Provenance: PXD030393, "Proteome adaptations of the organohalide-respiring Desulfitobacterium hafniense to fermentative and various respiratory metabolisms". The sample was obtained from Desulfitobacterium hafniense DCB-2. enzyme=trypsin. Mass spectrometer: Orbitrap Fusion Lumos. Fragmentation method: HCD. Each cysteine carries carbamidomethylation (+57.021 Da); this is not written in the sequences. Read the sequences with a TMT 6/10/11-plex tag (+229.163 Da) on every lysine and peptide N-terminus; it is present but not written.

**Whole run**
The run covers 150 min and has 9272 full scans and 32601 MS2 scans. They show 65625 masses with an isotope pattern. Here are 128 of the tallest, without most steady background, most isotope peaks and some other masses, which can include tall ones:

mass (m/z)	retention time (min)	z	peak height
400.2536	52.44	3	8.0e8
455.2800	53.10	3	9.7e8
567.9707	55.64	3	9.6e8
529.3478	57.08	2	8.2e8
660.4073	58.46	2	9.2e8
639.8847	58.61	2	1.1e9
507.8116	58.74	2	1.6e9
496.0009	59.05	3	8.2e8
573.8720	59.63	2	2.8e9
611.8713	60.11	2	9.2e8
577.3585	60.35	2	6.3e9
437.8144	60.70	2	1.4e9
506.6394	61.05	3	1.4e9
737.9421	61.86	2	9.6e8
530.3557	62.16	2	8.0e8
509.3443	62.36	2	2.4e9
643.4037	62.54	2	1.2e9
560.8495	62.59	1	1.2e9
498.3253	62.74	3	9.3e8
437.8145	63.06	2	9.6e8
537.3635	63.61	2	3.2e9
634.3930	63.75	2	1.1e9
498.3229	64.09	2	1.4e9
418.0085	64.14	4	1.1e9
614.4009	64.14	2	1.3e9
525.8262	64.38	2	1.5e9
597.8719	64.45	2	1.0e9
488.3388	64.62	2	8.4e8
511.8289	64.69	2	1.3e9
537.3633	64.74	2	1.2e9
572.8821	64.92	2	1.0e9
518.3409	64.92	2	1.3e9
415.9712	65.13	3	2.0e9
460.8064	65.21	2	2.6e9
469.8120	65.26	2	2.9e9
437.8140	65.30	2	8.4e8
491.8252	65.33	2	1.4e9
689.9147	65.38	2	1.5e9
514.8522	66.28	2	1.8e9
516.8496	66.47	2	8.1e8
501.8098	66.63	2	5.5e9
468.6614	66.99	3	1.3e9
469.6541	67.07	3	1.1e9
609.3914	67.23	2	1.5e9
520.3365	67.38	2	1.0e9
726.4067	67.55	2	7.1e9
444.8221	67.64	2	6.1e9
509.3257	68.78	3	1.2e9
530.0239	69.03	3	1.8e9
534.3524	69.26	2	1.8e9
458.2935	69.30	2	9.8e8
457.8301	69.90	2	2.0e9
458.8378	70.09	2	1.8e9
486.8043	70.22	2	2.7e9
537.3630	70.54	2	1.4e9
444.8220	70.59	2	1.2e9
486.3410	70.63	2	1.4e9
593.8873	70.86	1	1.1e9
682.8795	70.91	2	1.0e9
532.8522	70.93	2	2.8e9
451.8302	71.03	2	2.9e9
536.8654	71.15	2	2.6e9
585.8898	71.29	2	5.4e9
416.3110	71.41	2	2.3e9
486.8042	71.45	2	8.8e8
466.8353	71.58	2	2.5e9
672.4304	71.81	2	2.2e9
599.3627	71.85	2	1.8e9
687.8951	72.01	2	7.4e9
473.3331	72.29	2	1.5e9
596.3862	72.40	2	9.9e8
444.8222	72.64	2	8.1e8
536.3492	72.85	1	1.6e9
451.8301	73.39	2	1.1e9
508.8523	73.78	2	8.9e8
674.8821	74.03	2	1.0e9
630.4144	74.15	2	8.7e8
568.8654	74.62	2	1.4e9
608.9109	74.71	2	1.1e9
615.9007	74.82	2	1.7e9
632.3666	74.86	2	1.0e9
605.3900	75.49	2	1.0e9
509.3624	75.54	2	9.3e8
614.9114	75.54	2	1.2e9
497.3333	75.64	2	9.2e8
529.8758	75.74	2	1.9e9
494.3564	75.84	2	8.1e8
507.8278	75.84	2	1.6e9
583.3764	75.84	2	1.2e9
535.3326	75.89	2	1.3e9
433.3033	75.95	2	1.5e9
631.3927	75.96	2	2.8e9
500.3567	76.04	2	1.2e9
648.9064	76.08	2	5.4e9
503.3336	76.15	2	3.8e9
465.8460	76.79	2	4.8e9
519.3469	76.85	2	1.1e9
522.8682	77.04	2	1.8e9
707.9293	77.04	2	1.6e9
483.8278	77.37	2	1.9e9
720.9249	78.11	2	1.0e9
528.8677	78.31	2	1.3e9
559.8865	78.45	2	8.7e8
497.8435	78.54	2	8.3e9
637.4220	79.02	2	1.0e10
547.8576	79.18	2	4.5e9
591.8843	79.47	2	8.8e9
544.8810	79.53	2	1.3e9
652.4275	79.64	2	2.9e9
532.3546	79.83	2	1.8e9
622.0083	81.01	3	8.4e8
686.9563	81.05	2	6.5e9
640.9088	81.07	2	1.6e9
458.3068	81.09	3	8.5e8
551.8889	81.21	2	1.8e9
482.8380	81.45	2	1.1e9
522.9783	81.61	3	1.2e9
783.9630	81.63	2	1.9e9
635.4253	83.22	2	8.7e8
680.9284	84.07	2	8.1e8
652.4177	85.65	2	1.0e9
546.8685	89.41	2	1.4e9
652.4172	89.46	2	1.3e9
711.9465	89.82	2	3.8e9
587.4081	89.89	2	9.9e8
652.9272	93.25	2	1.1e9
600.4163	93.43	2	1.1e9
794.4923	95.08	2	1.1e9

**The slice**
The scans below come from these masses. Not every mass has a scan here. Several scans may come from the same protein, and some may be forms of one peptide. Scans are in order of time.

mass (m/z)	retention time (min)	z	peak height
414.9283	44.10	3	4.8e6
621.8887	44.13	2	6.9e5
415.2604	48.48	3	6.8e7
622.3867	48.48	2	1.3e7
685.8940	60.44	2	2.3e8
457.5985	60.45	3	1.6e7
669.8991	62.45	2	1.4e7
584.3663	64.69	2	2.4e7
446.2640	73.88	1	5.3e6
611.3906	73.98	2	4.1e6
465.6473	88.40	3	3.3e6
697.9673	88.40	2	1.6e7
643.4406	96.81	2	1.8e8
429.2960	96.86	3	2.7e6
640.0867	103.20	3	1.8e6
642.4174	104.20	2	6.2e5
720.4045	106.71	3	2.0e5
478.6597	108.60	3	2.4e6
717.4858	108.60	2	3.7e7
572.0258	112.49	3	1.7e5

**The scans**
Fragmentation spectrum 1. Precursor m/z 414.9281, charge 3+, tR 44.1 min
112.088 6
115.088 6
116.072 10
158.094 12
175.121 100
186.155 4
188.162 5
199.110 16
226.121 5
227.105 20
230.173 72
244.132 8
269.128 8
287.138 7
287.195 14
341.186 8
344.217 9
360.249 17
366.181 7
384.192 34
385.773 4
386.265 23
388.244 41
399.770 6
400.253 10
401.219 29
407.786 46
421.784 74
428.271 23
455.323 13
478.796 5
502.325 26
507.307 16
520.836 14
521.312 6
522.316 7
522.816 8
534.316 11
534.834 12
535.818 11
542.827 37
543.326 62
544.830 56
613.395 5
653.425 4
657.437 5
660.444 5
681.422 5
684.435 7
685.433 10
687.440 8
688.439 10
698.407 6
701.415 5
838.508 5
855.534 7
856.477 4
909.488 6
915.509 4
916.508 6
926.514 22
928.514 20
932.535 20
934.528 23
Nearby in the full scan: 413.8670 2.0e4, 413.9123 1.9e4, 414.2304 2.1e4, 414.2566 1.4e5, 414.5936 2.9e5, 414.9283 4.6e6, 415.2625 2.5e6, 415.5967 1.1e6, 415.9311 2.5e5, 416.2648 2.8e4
Ions assigned:
175.121: y1
401.219: y3
855.534: y5
428.271: y5 2+
478.796: y6 2+
287.195: b1
388.244: b2
421.784: b4 2+
534.834: b6 2+
158.094: y1-NH3
287.138: y2-NH3
384.192: y3-NH3
838.508: y5-NH3
360.249: a2
653.425: TPKP internal
681.422: PKPE internal
112.088: R-NH3 immonium
230.173: intact tag
What it could be:
  GTPKPER (highly likely, 85%)

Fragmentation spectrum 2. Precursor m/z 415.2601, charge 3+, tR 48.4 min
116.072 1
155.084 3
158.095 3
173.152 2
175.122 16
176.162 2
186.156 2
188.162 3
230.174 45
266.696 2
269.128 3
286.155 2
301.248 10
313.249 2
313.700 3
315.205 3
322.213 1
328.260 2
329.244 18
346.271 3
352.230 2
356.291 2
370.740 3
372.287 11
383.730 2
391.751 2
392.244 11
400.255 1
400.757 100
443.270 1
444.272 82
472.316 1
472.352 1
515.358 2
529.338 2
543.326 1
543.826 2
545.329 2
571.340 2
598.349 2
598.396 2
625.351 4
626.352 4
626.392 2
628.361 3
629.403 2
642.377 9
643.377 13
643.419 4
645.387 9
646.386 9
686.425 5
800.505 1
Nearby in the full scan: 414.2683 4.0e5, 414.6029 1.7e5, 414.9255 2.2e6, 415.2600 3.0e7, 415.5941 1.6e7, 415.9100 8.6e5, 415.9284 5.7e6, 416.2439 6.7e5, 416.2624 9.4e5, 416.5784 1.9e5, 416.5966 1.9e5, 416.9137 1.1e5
Ions assigned:
175.122: y1
266.696: y2 2+
352.230: y4 2+
800.505: y5
400.757: y5 2+
329.244: b1
444.272: b2
598.349: b4
158.095: y1-NH3
515.358: y2-NH3
629.403: y3-NH3
315.205: y3-NH3 2+
686.425: y4-NH3
392.244: y5-NH3 2+
301.248: a1
155.084: PG internal
269.128: PGN internal
472.316: NK internal
529.338: GNK internal
626.392: PGNK internal
230.174: intact tag
What it could be:
  VDPGNKR (almost certain, 99%)

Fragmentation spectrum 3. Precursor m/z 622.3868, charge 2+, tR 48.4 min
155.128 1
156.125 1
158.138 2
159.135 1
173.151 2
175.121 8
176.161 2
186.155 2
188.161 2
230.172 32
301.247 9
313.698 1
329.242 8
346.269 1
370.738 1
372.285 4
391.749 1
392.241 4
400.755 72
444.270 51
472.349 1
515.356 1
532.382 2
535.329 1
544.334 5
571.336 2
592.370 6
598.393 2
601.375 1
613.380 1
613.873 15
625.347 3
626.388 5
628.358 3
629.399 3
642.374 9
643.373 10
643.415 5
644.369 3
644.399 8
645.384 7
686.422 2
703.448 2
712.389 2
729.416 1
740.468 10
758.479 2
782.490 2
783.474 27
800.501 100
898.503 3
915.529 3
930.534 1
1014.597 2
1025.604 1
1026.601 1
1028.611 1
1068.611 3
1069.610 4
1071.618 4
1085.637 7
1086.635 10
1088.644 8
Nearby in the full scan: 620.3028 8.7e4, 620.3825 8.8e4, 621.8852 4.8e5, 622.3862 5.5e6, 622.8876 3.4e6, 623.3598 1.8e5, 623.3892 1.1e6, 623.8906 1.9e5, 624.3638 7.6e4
Same neutral mass as scan 2, in a different charge state and at about the same time. The peaks in common include that scan's b1, b2, y1, y5 and y5 2+.
Ions assigned:
175.121: y1
532.382: y2
703.448: y4
800.501: y5
400.755: y5 2+
915.529: y6
329.242: b1
444.270: b2
712.389: b5
535.329: b6 2+
515.356: y2-NH3
629.399: y3-NH3
686.422: y4-NH3
783.474: y5-NH3
392.241: y5-NH3 2+
898.503: y6-NH3
301.247: a1
613.380: precursor-H2O 2+
613.873: precursor-NH3 2+
626.388: PGNK internal
230.172: intact tag
What it could be:
  VDPGNKR (almost certain, 99%)

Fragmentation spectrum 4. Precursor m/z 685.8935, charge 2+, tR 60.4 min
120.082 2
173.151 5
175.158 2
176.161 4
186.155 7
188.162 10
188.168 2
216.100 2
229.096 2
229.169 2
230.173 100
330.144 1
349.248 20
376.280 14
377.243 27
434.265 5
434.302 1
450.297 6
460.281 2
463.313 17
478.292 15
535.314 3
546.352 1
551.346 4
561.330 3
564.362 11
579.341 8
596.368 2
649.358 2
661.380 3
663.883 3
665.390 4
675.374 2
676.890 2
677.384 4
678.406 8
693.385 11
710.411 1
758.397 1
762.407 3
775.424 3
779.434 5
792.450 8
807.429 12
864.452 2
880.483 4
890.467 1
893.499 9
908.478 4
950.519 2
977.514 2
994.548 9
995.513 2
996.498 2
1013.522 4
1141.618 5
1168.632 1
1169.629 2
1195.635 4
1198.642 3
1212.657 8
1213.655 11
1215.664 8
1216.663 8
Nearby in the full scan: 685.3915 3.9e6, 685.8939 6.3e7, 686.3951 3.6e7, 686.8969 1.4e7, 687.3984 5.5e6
Ions assigned:
376.280: y1
463.313: y2
564.362: y3
678.406: y4
792.450: y5
893.499: y6
994.548: y7
377.243: b1
478.292: b2
579.341: b3
693.385: b4
807.429: b5
908.478: b6
995.513: b7
546.352: y3-H2O
661.380: y4-NH3
775.424: y5-NH3
977.514: y7-NH3
460.281: b2-H2O
561.330: b3-H2O
675.374: b4-H2O
890.467: b6-H2O
349.248: a1
450.297: a2
551.346: a3
665.390: a4
779.434: a5
880.483: a6
676.890: precursor-H2O 2+
677.384: precursor-NH3 2+
216.100: TN internal
229.096: NN internal
330.144: TNN internal
120.082: F immonium
230.173: intact tag
What it could be:
  FTTNNTSK (almost certain, 99%)

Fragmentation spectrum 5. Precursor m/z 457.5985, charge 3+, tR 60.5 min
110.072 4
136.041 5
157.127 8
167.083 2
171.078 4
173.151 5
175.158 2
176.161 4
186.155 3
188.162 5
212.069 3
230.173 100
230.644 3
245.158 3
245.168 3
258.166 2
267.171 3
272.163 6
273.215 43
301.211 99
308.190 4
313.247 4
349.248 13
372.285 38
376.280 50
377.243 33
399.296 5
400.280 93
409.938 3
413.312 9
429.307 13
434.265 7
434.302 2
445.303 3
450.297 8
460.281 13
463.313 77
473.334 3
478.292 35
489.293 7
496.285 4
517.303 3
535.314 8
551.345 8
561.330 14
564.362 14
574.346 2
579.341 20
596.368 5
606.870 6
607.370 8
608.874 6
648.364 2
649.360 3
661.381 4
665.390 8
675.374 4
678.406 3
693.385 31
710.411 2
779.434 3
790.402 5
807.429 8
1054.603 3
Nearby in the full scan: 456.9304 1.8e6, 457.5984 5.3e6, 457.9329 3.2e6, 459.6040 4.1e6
Same neutral mass as scan 4, at another charge and at about the same time. Shared peaks include that scan's b2, b3, b4, b5, y1, y2, y3 and y4.
Ions assigned:
376.280: y1
463.313: y2
564.362: y3
678.406: y4
377.243: b1
478.292: b2
579.341: b3
693.385: b4
807.429: b5
445.303: y2-H2O
661.381: y4-NH3
460.281: b2-H2O
561.330: b3-H2O
675.374: b4-H2O
790.402: b5-NH3
349.248: a1
450.297: a2
551.345: a3
665.390: a4
779.434: a5
230.173: intact tag
What it could be:
  FTTNNTSK (almost certain, 99%)

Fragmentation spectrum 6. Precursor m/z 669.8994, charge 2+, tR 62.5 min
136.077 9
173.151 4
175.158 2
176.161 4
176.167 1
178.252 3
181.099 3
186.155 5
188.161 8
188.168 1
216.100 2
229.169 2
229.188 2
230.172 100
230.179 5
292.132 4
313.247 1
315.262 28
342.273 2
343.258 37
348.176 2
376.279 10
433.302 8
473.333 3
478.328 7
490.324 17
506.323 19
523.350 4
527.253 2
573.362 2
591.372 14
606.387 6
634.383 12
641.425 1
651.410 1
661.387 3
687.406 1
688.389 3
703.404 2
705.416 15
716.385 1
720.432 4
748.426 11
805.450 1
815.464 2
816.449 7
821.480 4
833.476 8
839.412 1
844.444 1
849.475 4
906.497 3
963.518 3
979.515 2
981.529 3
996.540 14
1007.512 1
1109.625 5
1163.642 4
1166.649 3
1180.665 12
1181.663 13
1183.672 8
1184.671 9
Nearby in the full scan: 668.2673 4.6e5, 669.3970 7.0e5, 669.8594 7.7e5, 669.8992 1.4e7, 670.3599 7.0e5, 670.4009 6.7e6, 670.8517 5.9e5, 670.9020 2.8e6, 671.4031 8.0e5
Ions assigned:
376.279: y1
433.302: y2
490.324: y3
591.372: y4
705.416: y5
833.476: y6
996.540: y7
343.258: b1
506.323: b2
634.383: b3
748.426: b4
849.475: b5
906.497: b6
963.518: b7
573.362: y4-H2O
687.406: y5-H2O
688.389: y5-NH3
815.464: y6-H2O
816.449: y6-NH3
979.515: y7-NH3
315.262: a1
478.328: a2
606.387: a3
720.432: a4
821.480: a5
661.387: precursor-NH3 2+
216.100: NT internal
292.132: YQ internal
136.077: Y immonium
230.172: intact tag
What it could be:
  LYQNTGGK (almost certain, 99%)

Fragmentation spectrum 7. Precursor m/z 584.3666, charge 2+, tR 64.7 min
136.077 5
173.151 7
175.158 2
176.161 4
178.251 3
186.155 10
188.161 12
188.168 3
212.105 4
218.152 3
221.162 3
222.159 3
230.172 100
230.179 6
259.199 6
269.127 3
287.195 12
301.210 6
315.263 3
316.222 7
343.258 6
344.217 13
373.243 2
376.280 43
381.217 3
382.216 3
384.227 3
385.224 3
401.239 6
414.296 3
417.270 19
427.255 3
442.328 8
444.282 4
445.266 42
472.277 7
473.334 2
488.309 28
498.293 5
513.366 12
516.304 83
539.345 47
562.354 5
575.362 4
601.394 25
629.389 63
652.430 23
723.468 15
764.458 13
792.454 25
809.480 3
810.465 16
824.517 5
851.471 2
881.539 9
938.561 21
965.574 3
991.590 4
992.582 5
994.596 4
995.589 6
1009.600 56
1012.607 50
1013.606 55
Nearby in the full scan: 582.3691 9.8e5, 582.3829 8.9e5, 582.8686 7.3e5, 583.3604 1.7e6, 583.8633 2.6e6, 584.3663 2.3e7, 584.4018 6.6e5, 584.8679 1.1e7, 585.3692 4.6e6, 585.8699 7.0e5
Ions assigned:
376.280: y1
539.345: y2
652.430: y3
723.468: y4
824.517: y5
881.539: y6
287.195: b1
344.217: b2
445.266: b3
516.304: b4
629.389: b5
792.454: b6
427.255: b3-H2O
498.293: b4-H2O
259.199: a1
316.222: a2
417.270: a3
488.309: a4
601.394: a5
764.458: a6
575.362: precursor-H2O 2+
136.077: Y immonium
230.172: intact tag
What it could be:
  GGTALYK (almost certain, 99%)

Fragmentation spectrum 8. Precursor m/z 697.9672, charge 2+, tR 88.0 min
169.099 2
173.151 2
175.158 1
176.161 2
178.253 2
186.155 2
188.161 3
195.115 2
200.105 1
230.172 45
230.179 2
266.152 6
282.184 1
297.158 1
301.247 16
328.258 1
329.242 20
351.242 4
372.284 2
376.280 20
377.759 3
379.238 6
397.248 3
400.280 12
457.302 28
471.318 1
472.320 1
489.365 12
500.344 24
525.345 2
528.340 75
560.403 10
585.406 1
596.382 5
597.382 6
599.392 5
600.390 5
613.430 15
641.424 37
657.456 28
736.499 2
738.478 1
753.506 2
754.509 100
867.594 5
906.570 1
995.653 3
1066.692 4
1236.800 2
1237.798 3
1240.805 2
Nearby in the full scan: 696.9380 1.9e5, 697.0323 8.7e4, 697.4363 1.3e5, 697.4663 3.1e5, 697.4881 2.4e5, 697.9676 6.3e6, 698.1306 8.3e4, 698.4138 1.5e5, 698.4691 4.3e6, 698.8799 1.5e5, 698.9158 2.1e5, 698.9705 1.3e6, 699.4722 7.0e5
Ions assigned:
376.280: y1
489.365: y2
560.403: y3
657.456: y4
754.509: y5
377.759: y5 2+
867.594: y6
995.653: y8
1066.692: y9
329.242: b1
400.280: b2
457.302: b3
528.340: b4
641.424: b5
738.478: b6
906.570: b8
301.247: a1
372.284: a2
500.344: a4
613.430: a5
169.099: PA internal
195.115: PP internal
200.105: AGA internal
266.152: PPA internal
282.184: AIP internal
379.238: AIPP internal
230.172: intact tag
What it could be:
  VAGAIPPALK (almost certain, 99%)

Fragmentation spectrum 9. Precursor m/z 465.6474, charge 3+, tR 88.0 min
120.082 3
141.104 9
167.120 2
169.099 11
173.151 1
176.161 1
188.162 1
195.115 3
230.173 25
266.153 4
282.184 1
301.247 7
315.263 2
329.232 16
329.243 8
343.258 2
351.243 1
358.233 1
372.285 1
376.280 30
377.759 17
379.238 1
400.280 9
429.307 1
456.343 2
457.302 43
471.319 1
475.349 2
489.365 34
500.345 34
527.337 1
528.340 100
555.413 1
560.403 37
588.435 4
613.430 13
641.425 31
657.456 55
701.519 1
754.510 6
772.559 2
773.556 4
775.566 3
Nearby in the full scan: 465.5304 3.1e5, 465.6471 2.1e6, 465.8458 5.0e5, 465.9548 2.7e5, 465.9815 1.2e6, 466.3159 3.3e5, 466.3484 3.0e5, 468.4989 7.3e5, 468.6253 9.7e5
The same neutral mass as scan 8, at another charge and at about the same time. The peaks in common include that scan's b4, b5, y1, y2, y3, y4, y5 and y5 2+.
Ions assigned:
376.280: y1
489.365: y2
560.403: y3
657.456: y4
329.232: y4 2+
754.510: y5
377.759: y5 2+
329.243: b1
400.280: b2
457.302: b3
528.340: b4
641.425: b5
301.247: a1
372.285: a2
429.307: a3
500.345: a4
613.430: a5
141.104: PA-CO internal
167.120: PP-CO internal
169.099: PA internal
195.115: PP internal
266.153: PPA internal
282.184: AIP internal
379.238: AIPP internal
230.173: intact tag
What it could be:
  VAGAIPPALK (almost certain, 99%)

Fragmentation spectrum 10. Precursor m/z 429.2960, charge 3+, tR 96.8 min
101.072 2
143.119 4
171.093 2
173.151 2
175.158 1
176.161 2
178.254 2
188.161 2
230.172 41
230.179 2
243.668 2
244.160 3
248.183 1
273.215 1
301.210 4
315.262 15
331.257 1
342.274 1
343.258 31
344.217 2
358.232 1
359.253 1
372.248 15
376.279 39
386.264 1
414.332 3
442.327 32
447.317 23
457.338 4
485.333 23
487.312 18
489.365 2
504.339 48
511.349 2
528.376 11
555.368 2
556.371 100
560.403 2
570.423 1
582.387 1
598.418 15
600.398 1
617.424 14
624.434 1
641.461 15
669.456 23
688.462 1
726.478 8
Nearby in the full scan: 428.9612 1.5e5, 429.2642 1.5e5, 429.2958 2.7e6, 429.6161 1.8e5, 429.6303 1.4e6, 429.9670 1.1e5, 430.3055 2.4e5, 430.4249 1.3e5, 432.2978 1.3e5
Ions assigned:
376.279: y1
447.317: y2
560.403: y3
617.424: y4
688.462: y5
301.210: b1
372.248: b2
485.333: b3
598.418: b4
669.456: b5
726.478: b6
359.253: y1-NH3
600.398: y4-NH3
273.215: a1
457.338: a3
570.423: a4
641.461: a5
230.172: intact tag
What it could be:
  AAILAGLAK (almost certain, 99%)

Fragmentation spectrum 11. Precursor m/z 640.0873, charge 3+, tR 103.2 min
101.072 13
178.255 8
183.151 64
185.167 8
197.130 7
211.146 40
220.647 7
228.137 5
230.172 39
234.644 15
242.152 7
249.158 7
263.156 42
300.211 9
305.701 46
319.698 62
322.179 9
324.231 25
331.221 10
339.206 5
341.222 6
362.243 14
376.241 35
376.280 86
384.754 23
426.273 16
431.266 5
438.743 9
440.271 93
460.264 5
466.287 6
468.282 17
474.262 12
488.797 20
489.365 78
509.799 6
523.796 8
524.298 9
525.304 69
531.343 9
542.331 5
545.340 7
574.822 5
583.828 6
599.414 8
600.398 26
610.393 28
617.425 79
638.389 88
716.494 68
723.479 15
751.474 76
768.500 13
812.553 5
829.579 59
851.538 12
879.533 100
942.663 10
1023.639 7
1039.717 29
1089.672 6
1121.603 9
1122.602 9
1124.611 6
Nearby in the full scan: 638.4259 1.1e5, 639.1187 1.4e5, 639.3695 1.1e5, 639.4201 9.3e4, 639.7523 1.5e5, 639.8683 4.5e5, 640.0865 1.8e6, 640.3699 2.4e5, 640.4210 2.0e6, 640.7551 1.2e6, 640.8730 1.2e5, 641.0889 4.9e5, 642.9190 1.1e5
Ions assigned:
376.280: y1
489.365: y2
617.425: y3
716.494: y4
829.579: y5
942.663: y6
1039.717: y7
331.221: b1
468.282: b2
234.644: b2 2+
525.304: b3
263.156: b3 2+
638.389: b4
319.698: b4 2+
751.474: b5
376.241: b5 2+
879.533: b6
440.271: b6 2+
488.797: b7 2+
1089.672: b8
545.340: b8 2+
599.414: y3-H2O
600.398: y3-NH3
812.553: y5-NH3
431.266: b6-H2O 2+
610.393: a4
723.479: a5
851.538: a6
183.151: PI-CO internal
211.146: PI internal
228.137: VQ internal
242.152: LQ internal
324.231: PIL internal
339.206: LQP internal
341.222: LVQ internal
101.072: Q immonium
230.172: intact tag
What it could be:
  THGLLQPILVQLK (almost certain, 99%)

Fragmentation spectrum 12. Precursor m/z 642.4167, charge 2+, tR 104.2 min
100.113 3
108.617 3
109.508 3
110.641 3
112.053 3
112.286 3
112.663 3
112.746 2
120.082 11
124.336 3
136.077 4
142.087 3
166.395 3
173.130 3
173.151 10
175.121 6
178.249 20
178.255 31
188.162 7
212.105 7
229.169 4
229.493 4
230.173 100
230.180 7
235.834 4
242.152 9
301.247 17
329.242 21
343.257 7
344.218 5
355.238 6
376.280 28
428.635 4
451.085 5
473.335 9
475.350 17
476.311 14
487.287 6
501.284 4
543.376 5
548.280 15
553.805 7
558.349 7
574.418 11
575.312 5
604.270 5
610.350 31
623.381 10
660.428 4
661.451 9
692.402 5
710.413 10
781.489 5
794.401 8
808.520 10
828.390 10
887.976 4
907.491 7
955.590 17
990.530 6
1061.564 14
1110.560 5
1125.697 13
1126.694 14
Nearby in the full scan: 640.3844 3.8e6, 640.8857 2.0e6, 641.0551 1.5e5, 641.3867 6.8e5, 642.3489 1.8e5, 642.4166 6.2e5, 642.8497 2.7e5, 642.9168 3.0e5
Ions assigned:
376.280: y1
475.350: y2
574.418: y3
661.451: y4
808.520: y5
955.590: y6
329.242: b1
476.311: b2
623.381: b3
710.413: b4
692.402: b4-H2O
301.247: a1
120.082: F immonium
230.173: intact tag
What it could be:
  VFFSVVK (almost certain, 99%)

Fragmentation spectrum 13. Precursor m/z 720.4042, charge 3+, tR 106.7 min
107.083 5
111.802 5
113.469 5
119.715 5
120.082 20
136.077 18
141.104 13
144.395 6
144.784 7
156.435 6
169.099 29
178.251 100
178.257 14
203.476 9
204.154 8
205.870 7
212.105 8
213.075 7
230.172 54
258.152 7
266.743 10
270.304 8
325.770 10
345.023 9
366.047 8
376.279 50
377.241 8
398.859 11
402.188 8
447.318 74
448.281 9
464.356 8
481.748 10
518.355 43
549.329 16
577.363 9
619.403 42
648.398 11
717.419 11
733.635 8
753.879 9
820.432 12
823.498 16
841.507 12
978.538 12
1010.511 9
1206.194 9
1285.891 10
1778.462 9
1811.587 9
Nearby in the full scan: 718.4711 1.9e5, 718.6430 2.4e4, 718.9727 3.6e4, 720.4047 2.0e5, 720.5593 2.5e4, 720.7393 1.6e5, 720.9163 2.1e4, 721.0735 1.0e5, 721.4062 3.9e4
Ions assigned: none made
What it could be: no reliable match

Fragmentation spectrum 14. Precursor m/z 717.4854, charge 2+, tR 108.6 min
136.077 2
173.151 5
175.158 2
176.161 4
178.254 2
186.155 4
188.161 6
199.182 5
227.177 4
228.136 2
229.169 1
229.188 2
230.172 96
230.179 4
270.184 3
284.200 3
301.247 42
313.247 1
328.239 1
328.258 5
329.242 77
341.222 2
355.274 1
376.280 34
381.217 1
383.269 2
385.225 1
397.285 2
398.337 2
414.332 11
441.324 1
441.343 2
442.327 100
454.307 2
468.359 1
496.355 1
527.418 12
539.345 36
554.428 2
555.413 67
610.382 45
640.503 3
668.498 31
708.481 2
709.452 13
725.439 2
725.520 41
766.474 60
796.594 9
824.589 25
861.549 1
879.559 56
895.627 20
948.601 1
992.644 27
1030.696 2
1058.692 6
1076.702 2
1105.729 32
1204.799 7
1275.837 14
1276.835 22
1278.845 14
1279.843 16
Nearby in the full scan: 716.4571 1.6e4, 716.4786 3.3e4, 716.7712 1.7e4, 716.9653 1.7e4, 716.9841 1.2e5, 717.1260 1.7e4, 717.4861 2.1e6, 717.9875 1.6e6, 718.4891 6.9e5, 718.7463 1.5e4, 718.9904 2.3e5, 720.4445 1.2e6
Ions assigned:
376.280: y1
539.345: y2
610.382: y3
709.452: y4
766.474: y5
879.559: y6
992.644: y7
1105.729: y8
329.242: b1
442.327: b2
555.413: b3
668.498: b4
725.520: b5
824.589: b6
895.627: b7
1058.692: b8
301.247: a1
414.332: a2
527.418: a3
640.503: a4
796.594: a6
1030.696: a8
708.481: precursor-H2O 2+
199.182: LI-CO internal
227.177: LI internal
228.136: GVA internal
270.184: LGV internal
284.200: ILG internal
341.222: LGVA internal
383.269: ILGV internal
397.285: LILG internal
136.077: Y immonium
230.172: intact tag
What it could be:
  VLILGVAYK (almost certain, 99%)

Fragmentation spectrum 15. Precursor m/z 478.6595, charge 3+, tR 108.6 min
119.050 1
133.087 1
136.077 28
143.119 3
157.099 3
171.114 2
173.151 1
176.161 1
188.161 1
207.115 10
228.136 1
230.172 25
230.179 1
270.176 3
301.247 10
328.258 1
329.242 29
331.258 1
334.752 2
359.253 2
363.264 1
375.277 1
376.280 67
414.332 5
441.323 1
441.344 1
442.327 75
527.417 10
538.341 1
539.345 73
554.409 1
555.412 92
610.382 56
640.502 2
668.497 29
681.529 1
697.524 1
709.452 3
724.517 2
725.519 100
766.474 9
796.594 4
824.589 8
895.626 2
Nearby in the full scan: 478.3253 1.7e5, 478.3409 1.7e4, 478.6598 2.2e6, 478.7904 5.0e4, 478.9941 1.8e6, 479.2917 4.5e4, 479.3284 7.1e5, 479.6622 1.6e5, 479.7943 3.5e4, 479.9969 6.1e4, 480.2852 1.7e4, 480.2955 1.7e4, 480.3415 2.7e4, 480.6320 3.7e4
The same neutral mass as scan 14, at another charge and at about the same time. Shared peaks include scan 14's b5, b6, b7, y1, y2, y3, y4 and y5.
Ions assigned:
376.280: y1
539.345: y2
270.176: y2 2+
610.382: y3
709.452: y4
766.474: y5
329.242: b1
442.327: b2
555.412: b3
668.497: b4
725.519: b5
824.589: b6
895.626: b7
359.253: y1-NH3
301.247: a1
414.332: a2
527.417: a3
640.502: a4
697.524: a5
796.594: a6
143.119: LG-CO internal
157.099: GV internal
171.114: LG internal
228.136: GVA internal
136.077: Y immonium
230.172: intact tag
What it could be:
  VLILGVAYK (almost certain, 99%)

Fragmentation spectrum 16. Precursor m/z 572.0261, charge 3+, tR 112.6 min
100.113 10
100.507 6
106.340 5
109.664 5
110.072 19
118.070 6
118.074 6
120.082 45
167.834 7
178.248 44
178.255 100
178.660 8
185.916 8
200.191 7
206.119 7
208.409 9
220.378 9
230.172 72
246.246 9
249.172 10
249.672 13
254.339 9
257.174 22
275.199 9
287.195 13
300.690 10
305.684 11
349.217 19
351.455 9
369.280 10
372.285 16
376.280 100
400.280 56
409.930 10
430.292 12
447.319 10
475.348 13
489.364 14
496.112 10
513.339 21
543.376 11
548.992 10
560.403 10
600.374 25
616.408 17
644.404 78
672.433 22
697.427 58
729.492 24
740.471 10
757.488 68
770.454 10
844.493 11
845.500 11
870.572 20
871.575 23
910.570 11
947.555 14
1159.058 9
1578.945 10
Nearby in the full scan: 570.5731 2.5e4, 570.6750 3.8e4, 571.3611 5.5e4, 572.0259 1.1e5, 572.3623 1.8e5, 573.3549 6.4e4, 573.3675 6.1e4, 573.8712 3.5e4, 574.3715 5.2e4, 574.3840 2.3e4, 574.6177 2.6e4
Ions assigned:
376.280: y1
513.339: y2
257.174: y2 2+
600.374: y3
300.690: y3 2+
697.427: y4
349.217: y4 2+
844.493: y5
287.195: b1
400.280: b2
644.404: b4
757.488: b5
870.572: b6
372.285: a2
616.408: a4
729.492: a5
110.072: H immonium
120.082: F immonium
230.172: intact tag
845.500: y5 13C
What it could be:
  GLPFLLFPSHK (almost certain, 99%)

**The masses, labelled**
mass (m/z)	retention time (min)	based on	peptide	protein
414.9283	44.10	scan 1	GTPKPER	nuoD
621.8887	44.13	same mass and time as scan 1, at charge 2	GTPKPER	nuoD
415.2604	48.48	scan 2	VDPGNKR	Nucleotide sugar dehydrogenase (B8FWK7)
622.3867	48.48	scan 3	VDPGNKR	Nucleotide sugar dehydrogenase (B8FWK7)
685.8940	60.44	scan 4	FTTNNTSK	Nucleotide sugar dehydrogenase (B8FWK7)
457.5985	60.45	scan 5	FTTNNTSK	Nucleotide sugar dehydrogenase (B8FWK7)
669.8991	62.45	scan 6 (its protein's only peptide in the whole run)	LYQNTGGK	nnrD (rests on one peptide)
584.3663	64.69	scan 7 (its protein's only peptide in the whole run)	GGTALYK	Nucleotidyl transferase AbiEii/AbiGii toxin family protein (B8FXQ0) (rests on one peptide)
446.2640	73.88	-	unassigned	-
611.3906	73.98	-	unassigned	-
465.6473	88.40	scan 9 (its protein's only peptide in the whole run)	VAGAIPPALK	Cytochrome c-type biogenesis protein CcsB (B8G2M5) (rests on one peptide)
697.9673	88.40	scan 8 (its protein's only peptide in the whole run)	VAGAIPPALK	Cytochrome c-type biogenesis protein CcsB (B8G2M5) (rests on one peptide)
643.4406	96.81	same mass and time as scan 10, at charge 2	AAILAGLAK	ParB-like partition protein (B8G0K9)
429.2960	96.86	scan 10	AAILAGLAK	ParB-like partition protein (B8G0K9)
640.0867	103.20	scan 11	THGLLQPILVQLK	ParB-like partition protein (B8G0K9)
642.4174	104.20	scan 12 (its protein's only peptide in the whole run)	VFFSVVK	Probable membrane transporter protein (B8G021) (rests on one peptide)
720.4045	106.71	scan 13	unassigned	-
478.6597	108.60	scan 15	VLILGVAYK	Nucleotide sugar dehydrogenase (B8FWK7)
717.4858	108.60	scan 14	VLILGVAYK	Nucleotide sugar dehydrogenase (B8FWK7)
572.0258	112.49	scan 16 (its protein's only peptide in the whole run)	GLPFLLFPSHK	Branched-chain amino acid transport (B8FQ97) (rests on one peptide)

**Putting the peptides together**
- Scans 2, 3, 4, 5, 14 and 15: 3 peptides of Nucleotide sugar dehydrogenase (Dhaf_4504, B8FWK7). These scans cover residues 179-193 and 341-349 of its 451 residues.
- Scans 10 and 11: 2 peptides of ParB-like partition protein (Dhaf_4953, B8G0K9). These scans cover residues 58-70 and 85-93 of its 283 residues.